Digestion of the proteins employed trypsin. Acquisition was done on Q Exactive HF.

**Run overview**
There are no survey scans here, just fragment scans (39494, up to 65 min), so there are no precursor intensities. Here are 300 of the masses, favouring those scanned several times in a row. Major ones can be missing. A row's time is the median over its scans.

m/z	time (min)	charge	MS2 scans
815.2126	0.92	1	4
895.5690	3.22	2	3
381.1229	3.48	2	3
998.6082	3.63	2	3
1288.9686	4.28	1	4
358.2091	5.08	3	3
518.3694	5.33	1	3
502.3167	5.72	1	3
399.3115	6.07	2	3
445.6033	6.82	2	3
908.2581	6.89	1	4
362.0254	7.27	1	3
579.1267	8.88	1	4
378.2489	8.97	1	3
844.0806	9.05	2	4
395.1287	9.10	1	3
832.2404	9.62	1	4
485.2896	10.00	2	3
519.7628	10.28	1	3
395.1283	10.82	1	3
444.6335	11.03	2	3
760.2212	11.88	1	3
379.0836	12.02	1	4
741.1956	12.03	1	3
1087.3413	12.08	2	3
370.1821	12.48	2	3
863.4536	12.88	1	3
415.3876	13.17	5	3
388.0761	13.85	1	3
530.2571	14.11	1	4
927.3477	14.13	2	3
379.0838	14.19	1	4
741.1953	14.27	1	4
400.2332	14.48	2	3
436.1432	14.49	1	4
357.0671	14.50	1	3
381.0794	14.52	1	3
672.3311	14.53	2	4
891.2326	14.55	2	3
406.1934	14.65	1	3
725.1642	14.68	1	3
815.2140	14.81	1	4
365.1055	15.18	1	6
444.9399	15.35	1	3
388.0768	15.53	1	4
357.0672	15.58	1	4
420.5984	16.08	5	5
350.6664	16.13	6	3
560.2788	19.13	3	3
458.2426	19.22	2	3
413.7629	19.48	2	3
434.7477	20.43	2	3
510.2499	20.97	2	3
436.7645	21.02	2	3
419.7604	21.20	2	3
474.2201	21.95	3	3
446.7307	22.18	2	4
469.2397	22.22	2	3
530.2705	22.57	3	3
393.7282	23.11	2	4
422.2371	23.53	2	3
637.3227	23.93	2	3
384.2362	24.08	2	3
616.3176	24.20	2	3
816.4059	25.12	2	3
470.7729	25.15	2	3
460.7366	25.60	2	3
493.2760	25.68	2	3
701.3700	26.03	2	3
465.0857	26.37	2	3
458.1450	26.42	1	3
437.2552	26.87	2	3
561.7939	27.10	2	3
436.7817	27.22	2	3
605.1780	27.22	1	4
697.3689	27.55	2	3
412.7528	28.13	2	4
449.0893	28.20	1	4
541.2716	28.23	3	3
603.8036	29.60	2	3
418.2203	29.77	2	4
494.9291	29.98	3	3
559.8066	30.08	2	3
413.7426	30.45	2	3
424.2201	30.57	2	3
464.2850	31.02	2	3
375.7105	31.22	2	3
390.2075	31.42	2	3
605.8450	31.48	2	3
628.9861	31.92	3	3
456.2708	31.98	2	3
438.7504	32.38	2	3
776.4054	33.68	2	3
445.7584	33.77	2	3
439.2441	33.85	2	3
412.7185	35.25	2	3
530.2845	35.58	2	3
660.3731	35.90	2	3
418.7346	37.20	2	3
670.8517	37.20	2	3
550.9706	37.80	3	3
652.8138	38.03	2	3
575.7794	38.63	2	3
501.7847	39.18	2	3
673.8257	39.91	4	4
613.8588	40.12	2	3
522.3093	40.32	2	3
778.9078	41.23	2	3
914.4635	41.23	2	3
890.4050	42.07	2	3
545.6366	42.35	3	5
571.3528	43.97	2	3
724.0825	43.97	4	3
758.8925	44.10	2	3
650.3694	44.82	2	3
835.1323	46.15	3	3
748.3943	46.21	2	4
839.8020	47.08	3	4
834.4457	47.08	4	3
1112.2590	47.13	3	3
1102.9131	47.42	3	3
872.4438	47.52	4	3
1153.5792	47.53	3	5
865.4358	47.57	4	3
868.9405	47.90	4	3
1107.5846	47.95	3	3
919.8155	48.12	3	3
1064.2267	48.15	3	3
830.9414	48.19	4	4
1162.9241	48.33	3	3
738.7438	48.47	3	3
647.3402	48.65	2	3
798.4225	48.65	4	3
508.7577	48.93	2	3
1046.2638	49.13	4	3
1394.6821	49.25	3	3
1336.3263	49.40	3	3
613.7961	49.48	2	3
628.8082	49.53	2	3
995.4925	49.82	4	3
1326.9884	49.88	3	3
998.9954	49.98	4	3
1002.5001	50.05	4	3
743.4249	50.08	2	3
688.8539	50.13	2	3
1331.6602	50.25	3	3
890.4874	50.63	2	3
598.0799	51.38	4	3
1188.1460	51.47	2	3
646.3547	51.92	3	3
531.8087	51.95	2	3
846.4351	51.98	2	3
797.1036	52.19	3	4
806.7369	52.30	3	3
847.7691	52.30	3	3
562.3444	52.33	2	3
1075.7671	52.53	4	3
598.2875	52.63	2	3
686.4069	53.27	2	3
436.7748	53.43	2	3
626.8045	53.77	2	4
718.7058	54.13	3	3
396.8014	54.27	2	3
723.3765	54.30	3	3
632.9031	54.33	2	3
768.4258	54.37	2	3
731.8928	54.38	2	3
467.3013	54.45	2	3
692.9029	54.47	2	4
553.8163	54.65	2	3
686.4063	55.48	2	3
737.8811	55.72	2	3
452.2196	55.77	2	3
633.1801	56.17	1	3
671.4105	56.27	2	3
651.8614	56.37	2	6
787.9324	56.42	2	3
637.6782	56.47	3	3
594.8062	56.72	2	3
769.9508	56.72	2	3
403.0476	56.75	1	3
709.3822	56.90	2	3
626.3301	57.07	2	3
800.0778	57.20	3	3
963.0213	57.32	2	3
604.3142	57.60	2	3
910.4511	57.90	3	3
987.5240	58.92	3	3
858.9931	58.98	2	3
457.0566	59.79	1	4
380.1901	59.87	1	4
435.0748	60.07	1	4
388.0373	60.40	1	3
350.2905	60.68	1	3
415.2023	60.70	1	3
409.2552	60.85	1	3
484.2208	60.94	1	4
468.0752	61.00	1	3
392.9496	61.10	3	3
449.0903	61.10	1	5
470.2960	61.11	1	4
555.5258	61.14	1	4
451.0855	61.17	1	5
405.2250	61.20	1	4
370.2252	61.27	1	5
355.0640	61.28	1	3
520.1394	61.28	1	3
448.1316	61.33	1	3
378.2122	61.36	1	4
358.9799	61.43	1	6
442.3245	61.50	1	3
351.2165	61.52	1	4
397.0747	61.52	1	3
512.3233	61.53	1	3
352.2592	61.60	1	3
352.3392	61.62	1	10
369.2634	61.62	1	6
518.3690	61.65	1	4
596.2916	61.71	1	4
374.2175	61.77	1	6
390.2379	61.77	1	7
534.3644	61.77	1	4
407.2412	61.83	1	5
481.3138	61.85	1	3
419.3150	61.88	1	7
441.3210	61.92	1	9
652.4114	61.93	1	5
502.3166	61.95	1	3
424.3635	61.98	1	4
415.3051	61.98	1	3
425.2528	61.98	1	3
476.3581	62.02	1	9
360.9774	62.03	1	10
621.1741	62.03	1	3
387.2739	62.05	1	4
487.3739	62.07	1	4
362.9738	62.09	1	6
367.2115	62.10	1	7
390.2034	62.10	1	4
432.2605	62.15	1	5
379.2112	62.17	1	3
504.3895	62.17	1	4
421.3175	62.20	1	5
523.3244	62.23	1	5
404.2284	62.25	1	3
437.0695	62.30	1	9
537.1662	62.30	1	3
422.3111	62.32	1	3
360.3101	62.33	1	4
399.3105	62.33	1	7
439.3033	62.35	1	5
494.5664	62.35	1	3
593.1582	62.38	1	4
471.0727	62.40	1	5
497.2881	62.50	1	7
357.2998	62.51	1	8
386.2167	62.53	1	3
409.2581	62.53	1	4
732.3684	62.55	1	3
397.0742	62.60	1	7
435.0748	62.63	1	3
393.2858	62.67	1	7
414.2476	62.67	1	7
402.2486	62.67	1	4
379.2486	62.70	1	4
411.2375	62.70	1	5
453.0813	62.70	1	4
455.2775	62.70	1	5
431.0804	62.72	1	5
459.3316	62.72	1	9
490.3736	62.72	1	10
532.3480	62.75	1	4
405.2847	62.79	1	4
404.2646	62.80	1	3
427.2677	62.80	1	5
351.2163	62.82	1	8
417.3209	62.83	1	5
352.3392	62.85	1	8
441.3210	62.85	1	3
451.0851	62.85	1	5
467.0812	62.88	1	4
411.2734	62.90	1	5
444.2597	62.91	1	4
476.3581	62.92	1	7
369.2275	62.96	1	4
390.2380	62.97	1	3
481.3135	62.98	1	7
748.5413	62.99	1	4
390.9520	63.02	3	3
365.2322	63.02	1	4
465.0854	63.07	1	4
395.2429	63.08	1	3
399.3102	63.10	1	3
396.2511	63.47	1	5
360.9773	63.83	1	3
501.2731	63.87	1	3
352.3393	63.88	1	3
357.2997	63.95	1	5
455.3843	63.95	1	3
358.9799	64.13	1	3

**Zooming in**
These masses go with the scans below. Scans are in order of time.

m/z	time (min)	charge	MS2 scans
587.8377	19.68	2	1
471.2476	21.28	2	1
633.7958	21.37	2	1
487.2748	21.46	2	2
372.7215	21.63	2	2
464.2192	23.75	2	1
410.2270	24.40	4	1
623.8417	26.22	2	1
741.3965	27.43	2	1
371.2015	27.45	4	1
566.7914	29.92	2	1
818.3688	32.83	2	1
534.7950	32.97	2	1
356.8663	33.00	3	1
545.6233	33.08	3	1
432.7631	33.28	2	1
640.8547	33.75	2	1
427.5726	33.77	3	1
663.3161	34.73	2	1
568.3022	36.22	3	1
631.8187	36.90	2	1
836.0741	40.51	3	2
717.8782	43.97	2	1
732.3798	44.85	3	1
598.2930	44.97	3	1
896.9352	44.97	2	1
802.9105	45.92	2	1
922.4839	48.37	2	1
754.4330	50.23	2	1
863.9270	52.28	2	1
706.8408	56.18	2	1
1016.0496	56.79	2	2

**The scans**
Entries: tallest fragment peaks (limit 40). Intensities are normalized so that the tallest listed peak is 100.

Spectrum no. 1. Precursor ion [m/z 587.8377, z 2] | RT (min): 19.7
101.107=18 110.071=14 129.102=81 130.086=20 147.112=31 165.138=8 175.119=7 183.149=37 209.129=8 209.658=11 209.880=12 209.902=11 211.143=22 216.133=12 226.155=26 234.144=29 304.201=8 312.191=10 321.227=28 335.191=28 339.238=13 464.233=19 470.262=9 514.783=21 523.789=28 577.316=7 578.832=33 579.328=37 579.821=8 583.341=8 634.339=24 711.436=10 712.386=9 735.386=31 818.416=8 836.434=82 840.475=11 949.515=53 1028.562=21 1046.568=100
Suggested sequence: KPLTTGIETSK
Estimated confidence: firm
Assignments: 101.107 a1, 129.102 y1-H2O, 130.086 y1-NH3, 147.112 y1, 183.149 int(PL-CO), 209.129 b2-NH3, 211.143 int(PL), 216.133 y2-H2O, 226.155 b2, 234.144 y2, 312.191 int(PLT), 321.227 b3-H2O, 335.191 y3, 339.238 b3, 464.233 y4, 470.262 int(PLTTG), 514.783 b10++, 523.789 y10++, 577.316 y5, 578.832 precursor-H2O++, 579.328 precursor-NH3++, 583.341 int(PLTTGI), 634.339 y6, 711.436 b7, 735.386 y7, 818.416 y8-H2O, 836.434 y8, 840.475 b8, 949.515 y9, 1028.562 b10, 1046.568 y10

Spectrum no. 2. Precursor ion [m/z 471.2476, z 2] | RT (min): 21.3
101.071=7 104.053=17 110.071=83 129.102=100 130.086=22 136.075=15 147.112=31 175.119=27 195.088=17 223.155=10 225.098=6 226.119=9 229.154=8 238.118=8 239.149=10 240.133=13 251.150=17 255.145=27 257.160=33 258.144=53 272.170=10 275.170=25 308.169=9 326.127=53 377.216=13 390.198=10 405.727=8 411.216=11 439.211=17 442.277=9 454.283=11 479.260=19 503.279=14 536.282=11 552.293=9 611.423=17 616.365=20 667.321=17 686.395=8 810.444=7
Suggested sequence: MGHLLDQK
Estimated confidence: firm
Assignments: 101.071 immonium Q, 104.053 immonium M, 110.071 immonium H, 129.102 y1-H2O, 130.086 y1-NH3, 147.112 y1, 195.088 int(GH), 223.155 int(HL-CO), 251.150 int(HL), 257.160 y2-H2O, 258.144 y2-NH3, 275.170 y2, 308.169 int(GHL), 326.127 b3, 377.216 y6++, 390.198 y3, 405.727 y7++, 411.216 a4, 439.211 b4, 479.260 int(HLLD), 503.279 y4, 552.293 b5, 616.365 y5, 667.321 b6, 810.444 y7

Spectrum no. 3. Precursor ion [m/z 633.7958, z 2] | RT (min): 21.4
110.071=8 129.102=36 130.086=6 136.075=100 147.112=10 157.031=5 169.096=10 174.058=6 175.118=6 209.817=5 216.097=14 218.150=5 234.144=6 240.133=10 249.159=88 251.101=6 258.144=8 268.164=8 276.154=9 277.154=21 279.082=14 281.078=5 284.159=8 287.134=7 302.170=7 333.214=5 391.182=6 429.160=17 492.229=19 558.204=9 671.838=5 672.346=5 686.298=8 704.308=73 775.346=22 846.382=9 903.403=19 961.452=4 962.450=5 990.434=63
Suggested sequence: LYSGAAPDTDEK
Estimated confidence: firm
Assignments: 129.102 y1-H2O, 130.086 y1-NH3, 136.075 immonium Y, 147.112 y1, 169.096 int(AP), 216.097 int(SGA), 240.133 int(AAP), 249.159 a2, 251.101 int(YS), 258.144 y2-H2O, 276.154 y2, 277.154 b2, 287.134 int(SGAA), 391.182 y3, 429.160 int(PDTD), 492.229 y4, 558.204 int(PDTDE), 686.298 y6-H2O, 704.308 y6, 775.346 y7, 846.382 y8, 903.403 y9, 990.434 y10

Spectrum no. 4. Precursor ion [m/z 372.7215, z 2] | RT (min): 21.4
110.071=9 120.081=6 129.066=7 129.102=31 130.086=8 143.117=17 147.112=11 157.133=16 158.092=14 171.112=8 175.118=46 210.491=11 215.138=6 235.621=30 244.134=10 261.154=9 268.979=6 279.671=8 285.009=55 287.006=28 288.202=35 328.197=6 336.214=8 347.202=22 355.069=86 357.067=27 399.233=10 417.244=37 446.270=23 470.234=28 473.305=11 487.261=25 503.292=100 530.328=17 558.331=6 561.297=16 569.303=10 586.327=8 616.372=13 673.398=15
Suggested sequence: AGLGVTAR
Estimated confidence: fair
Could also be: AGAKEIR, speculative
Another sequence also explains some of the peaks.
Assignments for the first candidate: 129.066 b2, 158.092 y1-NH3, 175.118 y1, 328.197 y7-H2O++, 347.202 y3, 446.270 y4, 503.292 y5, 616.372 y6, 673.398 y7
Likely also present: KRSDVLEIR [z=3] - 288.202 y2, 417.244 y3, 487.261 b4, 530.328 y4, 586.327 b5

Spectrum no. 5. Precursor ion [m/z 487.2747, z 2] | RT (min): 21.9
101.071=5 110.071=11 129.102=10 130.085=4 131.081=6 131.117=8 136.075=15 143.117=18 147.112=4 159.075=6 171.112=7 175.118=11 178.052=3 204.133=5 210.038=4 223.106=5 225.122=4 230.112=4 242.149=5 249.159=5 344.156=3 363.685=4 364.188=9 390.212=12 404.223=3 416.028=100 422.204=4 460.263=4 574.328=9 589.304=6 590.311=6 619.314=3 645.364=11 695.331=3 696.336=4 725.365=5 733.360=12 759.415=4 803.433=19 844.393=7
Suggested sequence: AVSAAGITQR
Estimated confidence: firm
Assignments: 101.071 immonium Q, 143.117 a2, 171.112 b2, 175.118 y1, 230.112 int(SAA), 242.149 int(AGI), 404.223 y3, 574.328 y5, 645.364 y6, 803.433 y8

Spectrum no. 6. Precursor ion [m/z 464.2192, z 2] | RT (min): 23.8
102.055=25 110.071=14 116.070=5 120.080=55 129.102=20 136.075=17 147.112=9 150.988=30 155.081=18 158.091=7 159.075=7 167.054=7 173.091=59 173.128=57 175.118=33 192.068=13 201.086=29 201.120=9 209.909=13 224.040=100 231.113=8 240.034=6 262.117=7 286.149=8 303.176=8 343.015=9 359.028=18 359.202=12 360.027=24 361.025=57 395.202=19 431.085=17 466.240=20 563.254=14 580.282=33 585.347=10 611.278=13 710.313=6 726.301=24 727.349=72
Suggested sequence: AEFNYQR
Estimated confidence: firm
Assignments: 102.055 immonium E, 120.080 immonium F, 136.075 immonium Y, 158.091 y1-NH3, 173.091 a2, 175.118 y1, 201.086 b2, 286.149 y2-NH3, 303.176 y2, 466.240 y3, 563.254 y4-NH3, 580.282 y4, 727.349 y5

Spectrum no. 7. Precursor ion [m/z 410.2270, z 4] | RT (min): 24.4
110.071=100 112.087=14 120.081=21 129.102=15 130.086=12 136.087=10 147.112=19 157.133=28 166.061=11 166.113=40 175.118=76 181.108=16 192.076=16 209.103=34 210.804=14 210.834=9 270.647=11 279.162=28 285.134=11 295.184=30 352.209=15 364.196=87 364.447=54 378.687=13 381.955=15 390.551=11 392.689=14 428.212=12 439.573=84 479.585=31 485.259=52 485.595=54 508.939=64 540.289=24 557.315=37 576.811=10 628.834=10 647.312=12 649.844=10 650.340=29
Suggested sequence: LAHFDREVIPERR
Estimated confidence: firm
Assignments: 110.071 immonium H, 112.087 immonium R-NH3, 120.081 immonium F, 157.133 a2, 166.113 y2++, 175.118 y1, 181.108 int(AH-CO), 209.103 int(AH), 270.647 y4-NH3++, 279.162 y4++, 285.134 int(HF), 352.209 y8+++, 364.196 y11++++, 364.447 y11++++ isotope, 381.955 y12++++, 390.551 y9+++, 439.573 y10+++, 485.259 y11+++, 485.595 y11+++ isotope, 508.939 y12+++, 540.289 y4-NH3, 557.315 y4, 576.811 y9-NH3++, 649.844 y10-H2O++, 650.340 y10-NH3++

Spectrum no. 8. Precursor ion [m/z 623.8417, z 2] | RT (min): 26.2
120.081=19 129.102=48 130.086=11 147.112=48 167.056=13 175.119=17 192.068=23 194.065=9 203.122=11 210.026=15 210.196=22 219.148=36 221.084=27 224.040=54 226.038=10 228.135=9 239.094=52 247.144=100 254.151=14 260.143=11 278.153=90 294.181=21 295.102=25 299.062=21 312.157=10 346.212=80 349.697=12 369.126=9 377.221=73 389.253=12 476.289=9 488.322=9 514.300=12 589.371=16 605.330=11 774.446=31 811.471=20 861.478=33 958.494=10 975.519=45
Suggested sequence: ASINSGQTVLTR
Estimated confidence: firm
Assignments: 175.119 y1, 254.151 b3-H2O, 389.253 y3, 488.322 y4, 589.371 y5, 774.446 y7, 861.478 y8, 958.494 y9-NH3, 975.519 y9

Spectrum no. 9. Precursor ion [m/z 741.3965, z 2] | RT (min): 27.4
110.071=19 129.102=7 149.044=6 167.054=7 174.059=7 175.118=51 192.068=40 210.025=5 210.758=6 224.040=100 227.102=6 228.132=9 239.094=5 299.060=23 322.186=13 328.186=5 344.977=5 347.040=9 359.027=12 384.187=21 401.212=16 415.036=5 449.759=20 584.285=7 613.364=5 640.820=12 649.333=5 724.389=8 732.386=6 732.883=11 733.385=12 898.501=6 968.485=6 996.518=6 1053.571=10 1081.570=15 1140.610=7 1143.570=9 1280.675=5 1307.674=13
Suggested sequence: LAHFDREVIPER
Estimated confidence: firm
Assignments: 110.071 immonium H, 175.118 y1, 227.102 int(PE), 322.186 b3, 384.187 y3-NH3, 401.212 y3, 449.759 y7++, 584.285 b5, 613.364 y5, 640.820 y10-NH3++, 649.333 y10++, 724.389 y6-H2O, 732.386 precursor-H2O++, 732.883 precursor-NH3++, 733.385 precursor-NH3++ isotope, 898.501 y7, 968.485 b8, 996.518 y8-NH3, 1081.570 b9, 1143.570 y9-NH3, 1307.674 b11

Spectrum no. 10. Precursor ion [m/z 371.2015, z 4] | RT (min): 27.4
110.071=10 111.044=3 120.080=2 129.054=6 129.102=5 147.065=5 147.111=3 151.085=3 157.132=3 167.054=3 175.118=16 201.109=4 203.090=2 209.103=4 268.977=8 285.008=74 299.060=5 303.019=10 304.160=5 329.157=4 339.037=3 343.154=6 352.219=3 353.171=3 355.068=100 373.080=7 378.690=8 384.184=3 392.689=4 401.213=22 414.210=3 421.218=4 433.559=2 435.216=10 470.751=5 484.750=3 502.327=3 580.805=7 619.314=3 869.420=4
Compared with scan 7, the neutral mass is about 156.10 Da lighter. Recurring here: that scan's y1. Shifted by that mass, divided by the ion's charge: scan 7's y4 to 401.213 (y3 here), y4++ to 201.109 (y3++ here).
Suggested sequence: LAHFDREVIPER
Estimated confidence: firm
Assignments: 110.071 immonium H, 120.080 immonium F, 157.132 a2, 175.118 y1, 201.109 y3++, 304.160 y2, 384.184 y3-NH3, 401.213 y3, 435.216 b7++, 484.750 b8++, 580.805 y9++, 869.420 b7

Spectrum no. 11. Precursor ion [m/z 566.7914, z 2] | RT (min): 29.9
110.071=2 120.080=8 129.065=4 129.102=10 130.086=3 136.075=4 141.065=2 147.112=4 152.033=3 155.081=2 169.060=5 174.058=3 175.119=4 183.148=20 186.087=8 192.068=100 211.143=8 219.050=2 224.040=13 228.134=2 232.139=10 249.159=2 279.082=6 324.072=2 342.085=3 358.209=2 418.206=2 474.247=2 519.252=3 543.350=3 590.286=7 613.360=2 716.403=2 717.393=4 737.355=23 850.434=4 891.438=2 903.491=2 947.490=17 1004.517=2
Suggested sequence: GQPIFATADGR
Estimated confidence: firm
Assignments: 120.080 immonium F, 169.060 b2-NH3, 175.119 y1, 186.087 b2, 232.139 y2, 358.209 int(PIF), 418.206 y4, 474.247 y9++, 519.252 y5, 590.286 y6, 737.355 y7, 850.434 y8, 947.490 y9

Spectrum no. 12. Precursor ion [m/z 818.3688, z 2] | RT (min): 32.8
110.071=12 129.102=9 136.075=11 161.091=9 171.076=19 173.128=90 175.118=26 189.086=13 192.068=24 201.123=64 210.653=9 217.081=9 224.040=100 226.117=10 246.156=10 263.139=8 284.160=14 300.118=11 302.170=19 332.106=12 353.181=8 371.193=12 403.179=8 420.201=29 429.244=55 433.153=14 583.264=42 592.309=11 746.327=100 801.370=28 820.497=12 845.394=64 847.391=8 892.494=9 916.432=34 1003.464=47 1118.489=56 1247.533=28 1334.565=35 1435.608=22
Suggested sequence: SLTSEDSAVYYC[+71.0371]AR
Estimated confidence: good
Assignments: 136.075 immonium Y, 161.091 int(TS-CO), 171.076 int(TS-H2O), 173.128 a2, 175.118 y1, 189.086 int(TS), 201.123 b2, 217.081 int(SE), 246.156 y2, 263.139 int(VY), 284.160 b3-H2O, 302.170 b3, 332.106 int(SED), 371.193 b4-H2O, 403.179 y3-NH3, 420.201 y3, 433.153 int(TSED), 583.264 y4, 746.327 y5, 845.394 y6, 916.432 y7, 1003.464 y8, 1118.489 y9, 1247.533 y10, 1334.565 y11, 1435.608 y12

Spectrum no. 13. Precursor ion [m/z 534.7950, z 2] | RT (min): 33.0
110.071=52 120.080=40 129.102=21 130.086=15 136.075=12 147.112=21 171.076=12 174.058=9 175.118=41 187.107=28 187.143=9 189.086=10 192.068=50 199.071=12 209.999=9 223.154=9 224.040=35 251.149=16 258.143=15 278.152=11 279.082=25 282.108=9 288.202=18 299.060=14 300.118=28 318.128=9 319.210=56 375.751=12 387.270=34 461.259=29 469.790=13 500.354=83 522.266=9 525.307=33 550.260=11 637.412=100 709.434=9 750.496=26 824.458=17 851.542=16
Suggested sequence: FPDLNHVVK
Estimated confidence: firm
Assignments: 110.071 immonium H, 120.080 immonium F, 129.102 y1-H2O, 130.086 y1-NH3, 147.112 y1, 461.259 y8++, 709.434 y6, 824.458 y7

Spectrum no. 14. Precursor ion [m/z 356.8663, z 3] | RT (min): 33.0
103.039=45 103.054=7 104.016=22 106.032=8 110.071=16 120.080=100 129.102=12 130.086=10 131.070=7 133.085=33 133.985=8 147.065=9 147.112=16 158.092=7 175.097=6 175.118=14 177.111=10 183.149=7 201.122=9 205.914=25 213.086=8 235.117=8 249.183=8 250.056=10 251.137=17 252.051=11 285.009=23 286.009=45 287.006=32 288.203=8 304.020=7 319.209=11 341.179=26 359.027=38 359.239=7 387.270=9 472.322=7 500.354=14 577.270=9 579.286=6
Suggested sequence: FPDLNHVVK
Estimated confidence: tentative
Assignments: 110.071 immonium H, 120.080 immonium F, 129.102 y1-H2O, 130.086 y1-NH3, 147.112 y1, 577.270 int(PDLNH)

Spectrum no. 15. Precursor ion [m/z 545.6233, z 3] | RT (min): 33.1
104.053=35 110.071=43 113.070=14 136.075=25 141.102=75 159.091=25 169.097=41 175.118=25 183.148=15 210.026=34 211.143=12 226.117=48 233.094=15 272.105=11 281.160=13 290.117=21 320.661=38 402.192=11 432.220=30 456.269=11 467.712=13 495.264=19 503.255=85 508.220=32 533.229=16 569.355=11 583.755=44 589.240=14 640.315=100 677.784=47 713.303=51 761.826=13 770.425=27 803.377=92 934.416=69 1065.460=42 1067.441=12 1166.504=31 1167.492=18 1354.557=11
Suggested sequence: RIWISNPSWPNHK
Estimated confidence: good
Assignments: 110.071 immonium H, 159.091 immonium W, 456.269 b3, 495.264 y4, 569.355 b4, 770.425 b6

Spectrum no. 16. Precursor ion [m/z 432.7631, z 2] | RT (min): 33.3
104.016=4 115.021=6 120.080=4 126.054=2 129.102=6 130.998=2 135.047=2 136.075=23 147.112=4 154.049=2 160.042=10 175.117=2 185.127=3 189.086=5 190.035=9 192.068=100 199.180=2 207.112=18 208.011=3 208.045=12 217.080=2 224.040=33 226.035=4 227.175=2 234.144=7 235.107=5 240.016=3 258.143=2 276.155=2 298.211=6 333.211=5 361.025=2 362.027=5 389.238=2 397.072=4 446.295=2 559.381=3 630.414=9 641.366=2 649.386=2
Suggested sequence: AYALLVSK
Estimated confidence: firm
Assignments: 129.102 y1-H2O, 136.075 immonium Y, 147.112 y1, 207.112 a2, 234.144 y2, 235.107 b2, 298.211 int(ALL), 333.211 y3, 446.295 y4, 559.381 y5, 630.414 y6

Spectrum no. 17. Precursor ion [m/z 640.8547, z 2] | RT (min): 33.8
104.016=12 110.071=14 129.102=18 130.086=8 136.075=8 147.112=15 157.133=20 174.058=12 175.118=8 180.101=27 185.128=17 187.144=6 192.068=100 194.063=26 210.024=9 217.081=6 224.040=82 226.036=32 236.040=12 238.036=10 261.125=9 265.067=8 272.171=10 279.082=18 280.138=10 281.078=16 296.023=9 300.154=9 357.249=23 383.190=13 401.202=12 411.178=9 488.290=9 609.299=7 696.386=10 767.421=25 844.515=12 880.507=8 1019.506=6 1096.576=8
Suggested sequence: LADTIAAHMPLK
Estimated confidence: firm
Assignments: 110.071 immonium H, 129.102 y1-H2O, 130.086 y1-NH3, 147.112 y1, 157.133 a2, 185.128 b2, 280.138 int(AAH), 300.154 b3, 357.249 y3, 383.190 b4-H2O, 401.202 b4, 411.178 int(AAHM), 488.290 y4, 696.386 y6, 767.421 y7, 880.507 y8, 1096.576 y10

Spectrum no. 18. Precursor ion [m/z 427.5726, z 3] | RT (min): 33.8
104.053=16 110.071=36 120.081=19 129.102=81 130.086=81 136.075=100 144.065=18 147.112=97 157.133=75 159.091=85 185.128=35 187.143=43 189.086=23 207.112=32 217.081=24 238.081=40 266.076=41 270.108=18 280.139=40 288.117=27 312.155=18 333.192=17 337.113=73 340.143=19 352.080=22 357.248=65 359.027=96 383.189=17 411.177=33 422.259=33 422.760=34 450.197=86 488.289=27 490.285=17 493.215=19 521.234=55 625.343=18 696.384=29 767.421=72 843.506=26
Same neutral mass as scan 17, in a different charge state and at about the same time. Shared peaks include scan 17's b2, y1, y3, y4, y6 and y7.
Suggested sequence: LADTIAAHMPLK
Estimated confidence: firm
Assignments: 104.053 immonium M, 110.071 immonium H, 129.102 y1-H2O, 130.086 y1-NH3, 147.112 y1, 157.133 a2, 185.128 b2, 270.108 int(ADT-H2O), 280.139 int(AAH), 288.117 int(ADT), 340.143 int(AHM), 357.248 y3, 383.189 b4-H2O, 411.177 int(AAHM), 488.289 y4, 625.343 y5, 696.384 y6, 767.421 y7

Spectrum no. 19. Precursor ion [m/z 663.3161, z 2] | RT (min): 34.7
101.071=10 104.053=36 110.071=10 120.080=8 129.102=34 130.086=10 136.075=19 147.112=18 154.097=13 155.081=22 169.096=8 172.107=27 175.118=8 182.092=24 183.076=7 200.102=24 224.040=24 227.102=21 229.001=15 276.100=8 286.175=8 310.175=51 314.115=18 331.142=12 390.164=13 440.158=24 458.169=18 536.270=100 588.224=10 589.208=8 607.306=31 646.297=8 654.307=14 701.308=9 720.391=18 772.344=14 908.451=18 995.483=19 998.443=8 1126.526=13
Suggested sequence: QAMSGMLAPEYK
Estimated confidence: firm
Assignments: 101.071 a1, 104.053 immonium M, 129.102 y1-H2O, 130.086 y1-NH3, 136.075 immonium Y, 147.112 y1, 169.096 int(AP), 172.107 a2, 182.092 b2-H2O, 183.076 b2-NH3, 200.102 b2, 227.102 int(PE), 276.100 int(MSG), 310.175 y2, 314.115 b3-NH3, 331.142 b3, 390.164 int(PEY), 458.169 b5-NH3, 536.270 y4, 588.224 b6-H2O, 589.208 b6-NH3, 607.306 y5, 654.307 precursor-H2O++, 701.308 b7-H2O, 720.391 y6, 772.344 b8-H2O, 908.451 y8, 995.483 y9, 998.443 b10-H2O, 1126.526 y10

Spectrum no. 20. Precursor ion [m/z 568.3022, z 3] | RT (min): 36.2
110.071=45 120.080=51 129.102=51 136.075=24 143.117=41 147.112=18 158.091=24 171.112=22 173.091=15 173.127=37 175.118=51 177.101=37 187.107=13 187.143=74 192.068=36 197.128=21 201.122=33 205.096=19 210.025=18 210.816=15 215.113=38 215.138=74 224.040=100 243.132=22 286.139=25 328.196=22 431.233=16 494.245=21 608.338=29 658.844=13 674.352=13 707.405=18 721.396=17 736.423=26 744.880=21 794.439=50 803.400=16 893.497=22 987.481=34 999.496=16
Suggested sequence: TLTALEASLEKDQQR
Estimated confidence: good
Assignments: 158.091 y1-NH3, 175.118 y1, 187.143 a2, 197.128 b2-H2O, 215.138 b2, 431.233 y3, 658.844 y11++, 674.352 y5, 744.880 y13++, 803.400 y6

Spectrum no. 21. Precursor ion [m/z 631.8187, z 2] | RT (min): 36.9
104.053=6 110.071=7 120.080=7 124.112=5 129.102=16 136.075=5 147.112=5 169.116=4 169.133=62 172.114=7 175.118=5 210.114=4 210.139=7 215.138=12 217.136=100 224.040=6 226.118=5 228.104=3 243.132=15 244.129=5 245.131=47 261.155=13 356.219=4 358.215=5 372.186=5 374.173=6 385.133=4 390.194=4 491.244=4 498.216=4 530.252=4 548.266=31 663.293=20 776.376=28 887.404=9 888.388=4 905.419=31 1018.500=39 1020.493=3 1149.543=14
Suggested sequence: IMIELDGTENK
Estimated confidence: firm
Assignments: 104.053 immonium M, 129.102 y1-H2O, 147.112 y1, 215.138 int(IE-CO), 217.136 a2, 243.132 int(IE), 244.129 y2-NH3, 245.131 b2, 261.155 y2, 356.219 int(IEL), 358.215 b3, 372.186 y3-H2O, 374.173 int(MIE), 390.194 y3, 491.244 y4, 530.252 y5-H2O, 548.266 y5, 663.293 y6, 776.376 y7, 887.404 y8-H2O, 888.388 y8-NH3, 905.419 y8, 1018.500 y9, 1149.543 y10

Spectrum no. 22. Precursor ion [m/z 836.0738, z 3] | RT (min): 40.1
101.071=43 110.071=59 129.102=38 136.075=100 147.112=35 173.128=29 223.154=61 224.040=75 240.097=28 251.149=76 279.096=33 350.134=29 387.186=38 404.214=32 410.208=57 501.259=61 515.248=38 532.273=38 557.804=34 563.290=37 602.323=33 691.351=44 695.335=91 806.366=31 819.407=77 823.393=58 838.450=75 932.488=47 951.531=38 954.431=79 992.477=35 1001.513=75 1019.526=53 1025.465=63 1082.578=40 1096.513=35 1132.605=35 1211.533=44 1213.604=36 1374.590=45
Suggested sequence: HIPSQQQLSIYDAAMQYQQEK
Estimated confidence: firm
Assignments: 101.071 immonium Q, 110.071 immonium H, 129.102 y1-H2O, 136.075 immonium Y, 147.112 y1, 223.154 a2, 251.149 b2, 279.096 int(YD), 350.134 int(YDA), 387.186 y3-NH3, 404.214 y3, 410.208 b7++, 501.259 b9-H2O++, 515.248 y4-NH3, 532.273 y4, 557.804 b10-H2O++, 563.290 b5, 691.351 b6, 695.335 y5, 806.366 y6-NH3, 819.407 b7, 823.393 y6, 932.488 b8, 954.431 y7, 1001.513 b9-H2O, 1019.526 b9, 1025.465 y8, 1096.513 y9, 1132.605 b10, 1211.533 y10, 1374.590 y11

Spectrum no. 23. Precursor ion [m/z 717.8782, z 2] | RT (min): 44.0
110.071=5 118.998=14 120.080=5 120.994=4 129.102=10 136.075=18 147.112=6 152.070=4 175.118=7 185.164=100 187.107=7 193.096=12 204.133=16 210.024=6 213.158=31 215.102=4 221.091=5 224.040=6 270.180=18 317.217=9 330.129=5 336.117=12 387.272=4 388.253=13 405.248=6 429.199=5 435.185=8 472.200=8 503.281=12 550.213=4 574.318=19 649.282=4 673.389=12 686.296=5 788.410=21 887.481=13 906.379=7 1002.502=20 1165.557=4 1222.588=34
Suggested sequence: LVGYDVDVADAIGK
Estimated confidence: firm
Assignments: 129.102 y1-H2O, 136.075 immonium Y, 147.112 y1, 185.164 a2, 187.107 y2-NH3, 193.096 int(GY-CO), 204.133 y2, 213.158 b2, 215.102 int(DV), 221.091 int(GY), 270.180 b3, 317.217 y3, 330.129 int(DVD), 336.117 int(GYD), 388.253 y4, 429.199 int(DVDV), 435.185 int(VGYD), 503.281 y5, 574.318 y6, 673.389 y7, 788.410 y8, 887.481 y9, 1002.502 y10, 1165.557 y11, 1222.588 y12

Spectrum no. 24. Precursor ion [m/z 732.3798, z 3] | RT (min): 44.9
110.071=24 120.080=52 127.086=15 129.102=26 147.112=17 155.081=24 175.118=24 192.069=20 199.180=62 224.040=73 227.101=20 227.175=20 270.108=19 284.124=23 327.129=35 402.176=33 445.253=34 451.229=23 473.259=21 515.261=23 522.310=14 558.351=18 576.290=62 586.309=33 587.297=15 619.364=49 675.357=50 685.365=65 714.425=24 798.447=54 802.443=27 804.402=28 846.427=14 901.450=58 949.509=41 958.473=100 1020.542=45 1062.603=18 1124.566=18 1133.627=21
Suggested sequence: TYHIAVLPGDGIGPEVMAQAR
Estimated confidence: firm
Assignments: 110.071 immonium H, 127.086 int(PG-CO), 155.081 int(PG), 175.118 y1, 227.101 int(PE), 270.108 int(PGD), 284.124 int(GPE), 327.129 int(PGDG), 402.176 b3, 445.253 y4, 451.229 y8++, 515.261 b4, 576.290 y5, 675.357 y6, 685.365 b6, 798.447 b7, 804.402 y7, 901.450 y8, 958.473 y9, 1124.566 b11

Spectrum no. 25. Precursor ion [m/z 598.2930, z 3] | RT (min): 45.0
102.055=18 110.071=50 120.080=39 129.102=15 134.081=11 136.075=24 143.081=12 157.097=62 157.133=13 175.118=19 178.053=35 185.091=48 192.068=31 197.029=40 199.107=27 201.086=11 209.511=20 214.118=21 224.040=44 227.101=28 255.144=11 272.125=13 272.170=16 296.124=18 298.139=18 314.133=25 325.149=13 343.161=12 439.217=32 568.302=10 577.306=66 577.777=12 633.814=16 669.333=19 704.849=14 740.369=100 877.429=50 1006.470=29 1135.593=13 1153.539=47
Suggested sequence: SPEAAAIFEHYGFTPR
Estimated confidence: firm
Assignments: 102.055 immonium E, 110.071 immonium H, 120.080 immonium F, 136.075 immonium Y, 143.081 int(AA), 157.097 a2, 175.118 y1, 185.091 b2, 199.107 int(TP), 201.086 int(EA), 214.118 int(AAA), 227.101 int(PE), 255.144 y2-NH3, 272.125 int(EAA), 272.170 y2, 296.124 b3-H2O, 298.139 int(PEA), 314.133 b3, 343.161 int(EAAA), 439.217 y7++, 577.306 y5, 633.814 y10++, 669.333 y11++, 704.849 y12++, 740.369 y6, 877.429 y7, 1006.470 y8, 1153.539 y9

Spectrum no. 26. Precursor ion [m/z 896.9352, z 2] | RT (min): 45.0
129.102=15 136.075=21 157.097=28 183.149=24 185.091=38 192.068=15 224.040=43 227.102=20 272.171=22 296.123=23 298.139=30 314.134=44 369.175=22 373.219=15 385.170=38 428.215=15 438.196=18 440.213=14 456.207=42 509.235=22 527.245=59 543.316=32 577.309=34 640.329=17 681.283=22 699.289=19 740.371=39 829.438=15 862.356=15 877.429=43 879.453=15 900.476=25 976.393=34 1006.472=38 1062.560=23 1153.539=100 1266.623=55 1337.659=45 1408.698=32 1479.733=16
The same neutral mass as scan 25, in a different charge state and at about the same time. The peaks in common include that scan's b2, b3, y2, y5, y6, y7, y8 and y9.
Suggested sequence: SPEAAAIFEHYGFTPR
Estimated confidence: firm
Assignments: 136.075 immonium Y, 157.097 a2, 185.091 b2, 227.102 int(PE), 272.171 y2, 296.123 b3-H2O, 298.139 int(PEA), 314.134 b3, 369.175 int(PEAA), 373.219 y3, 385.170 b4, 428.215 a5, 438.196 b5-H2O, 440.213 int(PEAAA), 456.207 b5, 509.235 b6-H2O, 527.245 b6, 577.309 y5, 640.329 b7, 740.371 y6, 877.429 y7, 1006.472 y8, 1153.539 y9, 1266.623 y10, 1337.659 y11, 1408.698 y12, 1479.733 y13

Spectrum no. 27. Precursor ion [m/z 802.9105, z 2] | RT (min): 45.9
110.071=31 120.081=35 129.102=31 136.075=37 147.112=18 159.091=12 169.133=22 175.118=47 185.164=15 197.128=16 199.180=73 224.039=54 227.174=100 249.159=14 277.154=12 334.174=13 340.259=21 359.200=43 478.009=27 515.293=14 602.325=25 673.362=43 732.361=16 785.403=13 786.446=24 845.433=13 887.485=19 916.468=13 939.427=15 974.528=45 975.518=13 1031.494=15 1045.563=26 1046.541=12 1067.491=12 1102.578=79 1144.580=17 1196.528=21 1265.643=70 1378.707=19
Suggested sequence: VLPVEQFDTQSWR
Estimated confidence: fair
Assignments: 120.081 immonium F, 159.091 immonium W, 175.118 y1, 185.164 a2, 939.427 y7, 1067.491 y8, 1196.528 y9

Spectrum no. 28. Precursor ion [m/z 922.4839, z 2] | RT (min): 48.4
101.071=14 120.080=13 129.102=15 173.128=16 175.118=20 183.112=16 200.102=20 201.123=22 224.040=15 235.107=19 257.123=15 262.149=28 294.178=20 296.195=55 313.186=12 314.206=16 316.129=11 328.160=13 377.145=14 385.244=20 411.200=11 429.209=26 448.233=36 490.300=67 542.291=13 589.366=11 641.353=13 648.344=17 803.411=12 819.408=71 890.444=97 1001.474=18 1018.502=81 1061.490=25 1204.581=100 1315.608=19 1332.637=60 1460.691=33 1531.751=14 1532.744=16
Suggested sequence: EWLLIKPSSDWEVGGK
Estimated confidence: good
Assignments: 129.102 y1-H2O, 316.129 b2, 411.200 b3-H2O, 429.209 b3, 542.291 b4, 1061.490 y10

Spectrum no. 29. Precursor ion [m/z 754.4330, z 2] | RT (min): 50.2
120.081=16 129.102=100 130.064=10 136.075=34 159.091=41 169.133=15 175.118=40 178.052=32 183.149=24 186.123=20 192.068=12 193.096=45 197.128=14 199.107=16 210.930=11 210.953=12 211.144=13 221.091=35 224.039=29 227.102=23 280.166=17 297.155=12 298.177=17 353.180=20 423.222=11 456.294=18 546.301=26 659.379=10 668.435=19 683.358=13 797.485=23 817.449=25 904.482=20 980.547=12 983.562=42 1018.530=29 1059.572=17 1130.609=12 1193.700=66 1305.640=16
Suggested sequence: EGKPIWEVLPALR
Estimated confidence: firm
Assignments: 159.091 immonium W, 175.118 y1, 297.155 b3-H2O, 456.294 y4, 797.485 y7, 983.562 y8, 1193.700 y10

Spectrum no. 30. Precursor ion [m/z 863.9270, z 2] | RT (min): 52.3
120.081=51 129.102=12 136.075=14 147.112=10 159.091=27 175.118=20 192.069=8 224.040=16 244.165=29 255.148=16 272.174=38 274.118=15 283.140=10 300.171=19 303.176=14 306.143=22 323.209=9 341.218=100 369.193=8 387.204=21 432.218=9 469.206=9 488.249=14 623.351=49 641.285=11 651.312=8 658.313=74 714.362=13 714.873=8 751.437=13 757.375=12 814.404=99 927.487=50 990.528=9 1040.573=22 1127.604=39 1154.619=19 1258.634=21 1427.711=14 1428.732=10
Suggested sequence: TGFYMSLIGVPEEQR
Estimated confidence: firm
Assignments: 120.081 immonium F, 136.075 immonium Y, 175.118 y1, 303.176 y2, 306.143 b3, 432.218 y3, 469.206 b4, 641.285 y5-NH3, 658.313 y5, 757.375 y6, 814.404 y7, 927.487 y8, 1040.573 y9, 1127.604 y10, 1258.634 y11

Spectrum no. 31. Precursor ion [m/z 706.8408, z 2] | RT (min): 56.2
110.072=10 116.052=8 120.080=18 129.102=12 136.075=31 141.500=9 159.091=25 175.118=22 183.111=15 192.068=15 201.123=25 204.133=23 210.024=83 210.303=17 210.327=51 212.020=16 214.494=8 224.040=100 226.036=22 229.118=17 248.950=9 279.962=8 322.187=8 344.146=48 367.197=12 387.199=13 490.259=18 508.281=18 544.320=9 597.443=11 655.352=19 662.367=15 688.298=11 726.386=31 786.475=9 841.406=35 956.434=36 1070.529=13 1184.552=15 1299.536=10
Suggested sequence: LDDLDDAFSVFR
Estimated confidence: firm
Assignments: 120.080 immonium F, 175.118 y1, 201.123 a2, 229.118 b2, 322.187 y2, 344.146 b3, 508.281 y4, 655.352 y5, 726.386 y6, 841.406 y7, 956.434 y8, 1184.552 y10

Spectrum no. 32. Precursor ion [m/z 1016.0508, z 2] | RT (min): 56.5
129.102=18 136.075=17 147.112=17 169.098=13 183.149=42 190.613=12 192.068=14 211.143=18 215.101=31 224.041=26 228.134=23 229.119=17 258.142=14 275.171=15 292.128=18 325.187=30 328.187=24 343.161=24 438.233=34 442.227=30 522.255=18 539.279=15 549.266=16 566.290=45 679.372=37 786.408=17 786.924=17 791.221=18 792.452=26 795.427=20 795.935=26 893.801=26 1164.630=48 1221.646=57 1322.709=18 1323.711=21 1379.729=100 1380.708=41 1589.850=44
Suggested sequence: VDLNPIGTGPFQLLQYQK
Estimated confidence: firm
Assignments: 129.102 y1-H2O, 136.075 immonium Y, 147.112 y1, 183.149 int(PI-CO), 211.143 int(PI), 215.101 b2, 228.134 int(LN), 229.119 int(DL), 258.142 y2-NH3, 275.171 y2, 292.128 int(QY), 325.187 int(LNP), 328.187 b3, 343.161 int(DLN), 438.233 y3, 442.227 b4, 522.255 b5-NH3, 539.279 b5, 549.266 y4-NH3, 566.290 y4, 679.372 y5, 786.924 y14-NH3++, 792.452 y6, 795.427 y14++, 795.935 y14++ isotope, 1164.630 y9, 1221.646 y10, 1322.709 y11, 1323.711 y11 isotope, 1379.729 y12, 1589.850 y14

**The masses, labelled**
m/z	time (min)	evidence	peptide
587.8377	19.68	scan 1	KPLTTGIETSK
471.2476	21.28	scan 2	MGHLLDQK
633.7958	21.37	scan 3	LYSGAAPDTDEK
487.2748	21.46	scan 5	AVSAAGITQR
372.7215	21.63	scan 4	AGLGVTAR (uncertain)
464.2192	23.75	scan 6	AEFNYQR
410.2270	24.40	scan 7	LAHFDREVIPERR
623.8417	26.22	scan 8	ASINSGQTVLTR
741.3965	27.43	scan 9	LAHFDREVIPER
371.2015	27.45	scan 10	LAHFDREVIPER
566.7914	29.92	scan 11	GQPIFATADGR
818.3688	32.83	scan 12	SLTSEDSAVYYC[+71.0371]AR
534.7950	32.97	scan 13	FPDLNHVVK
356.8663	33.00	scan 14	FPDLNHVVK (uncertain)
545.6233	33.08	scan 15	RIWISNPSWPNHK
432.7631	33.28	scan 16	AYALLVSK
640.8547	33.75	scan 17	LADTIAAHMPLK
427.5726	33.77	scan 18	LADTIAAHMPLK
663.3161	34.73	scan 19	QAMSGMLAPEYK
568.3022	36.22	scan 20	TLTALEASLEKDQQR
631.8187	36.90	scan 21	IMIELDGTENK
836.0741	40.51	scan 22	HIPSQQQLSIYDAAMQYQQEK
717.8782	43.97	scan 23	LVGYDVDVADAIGK
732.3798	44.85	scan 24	TYHIAVLPGDGIGPEVMAQAR
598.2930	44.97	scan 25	SPEAAAIFEHYGFTPR
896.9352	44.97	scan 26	SPEAAAIFEHYGFTPR
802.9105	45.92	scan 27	VLPVEQFDTQSWR (uncertain)
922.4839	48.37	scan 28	EWLLIKPSSDWEVGGK
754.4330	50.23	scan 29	EGKPIWEVLPALR
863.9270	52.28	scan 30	TGFYMSLIGVPEEQR
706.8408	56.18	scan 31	LDDLDDAFSVFR
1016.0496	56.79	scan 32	VDLNPIGTGPFQLLQYQK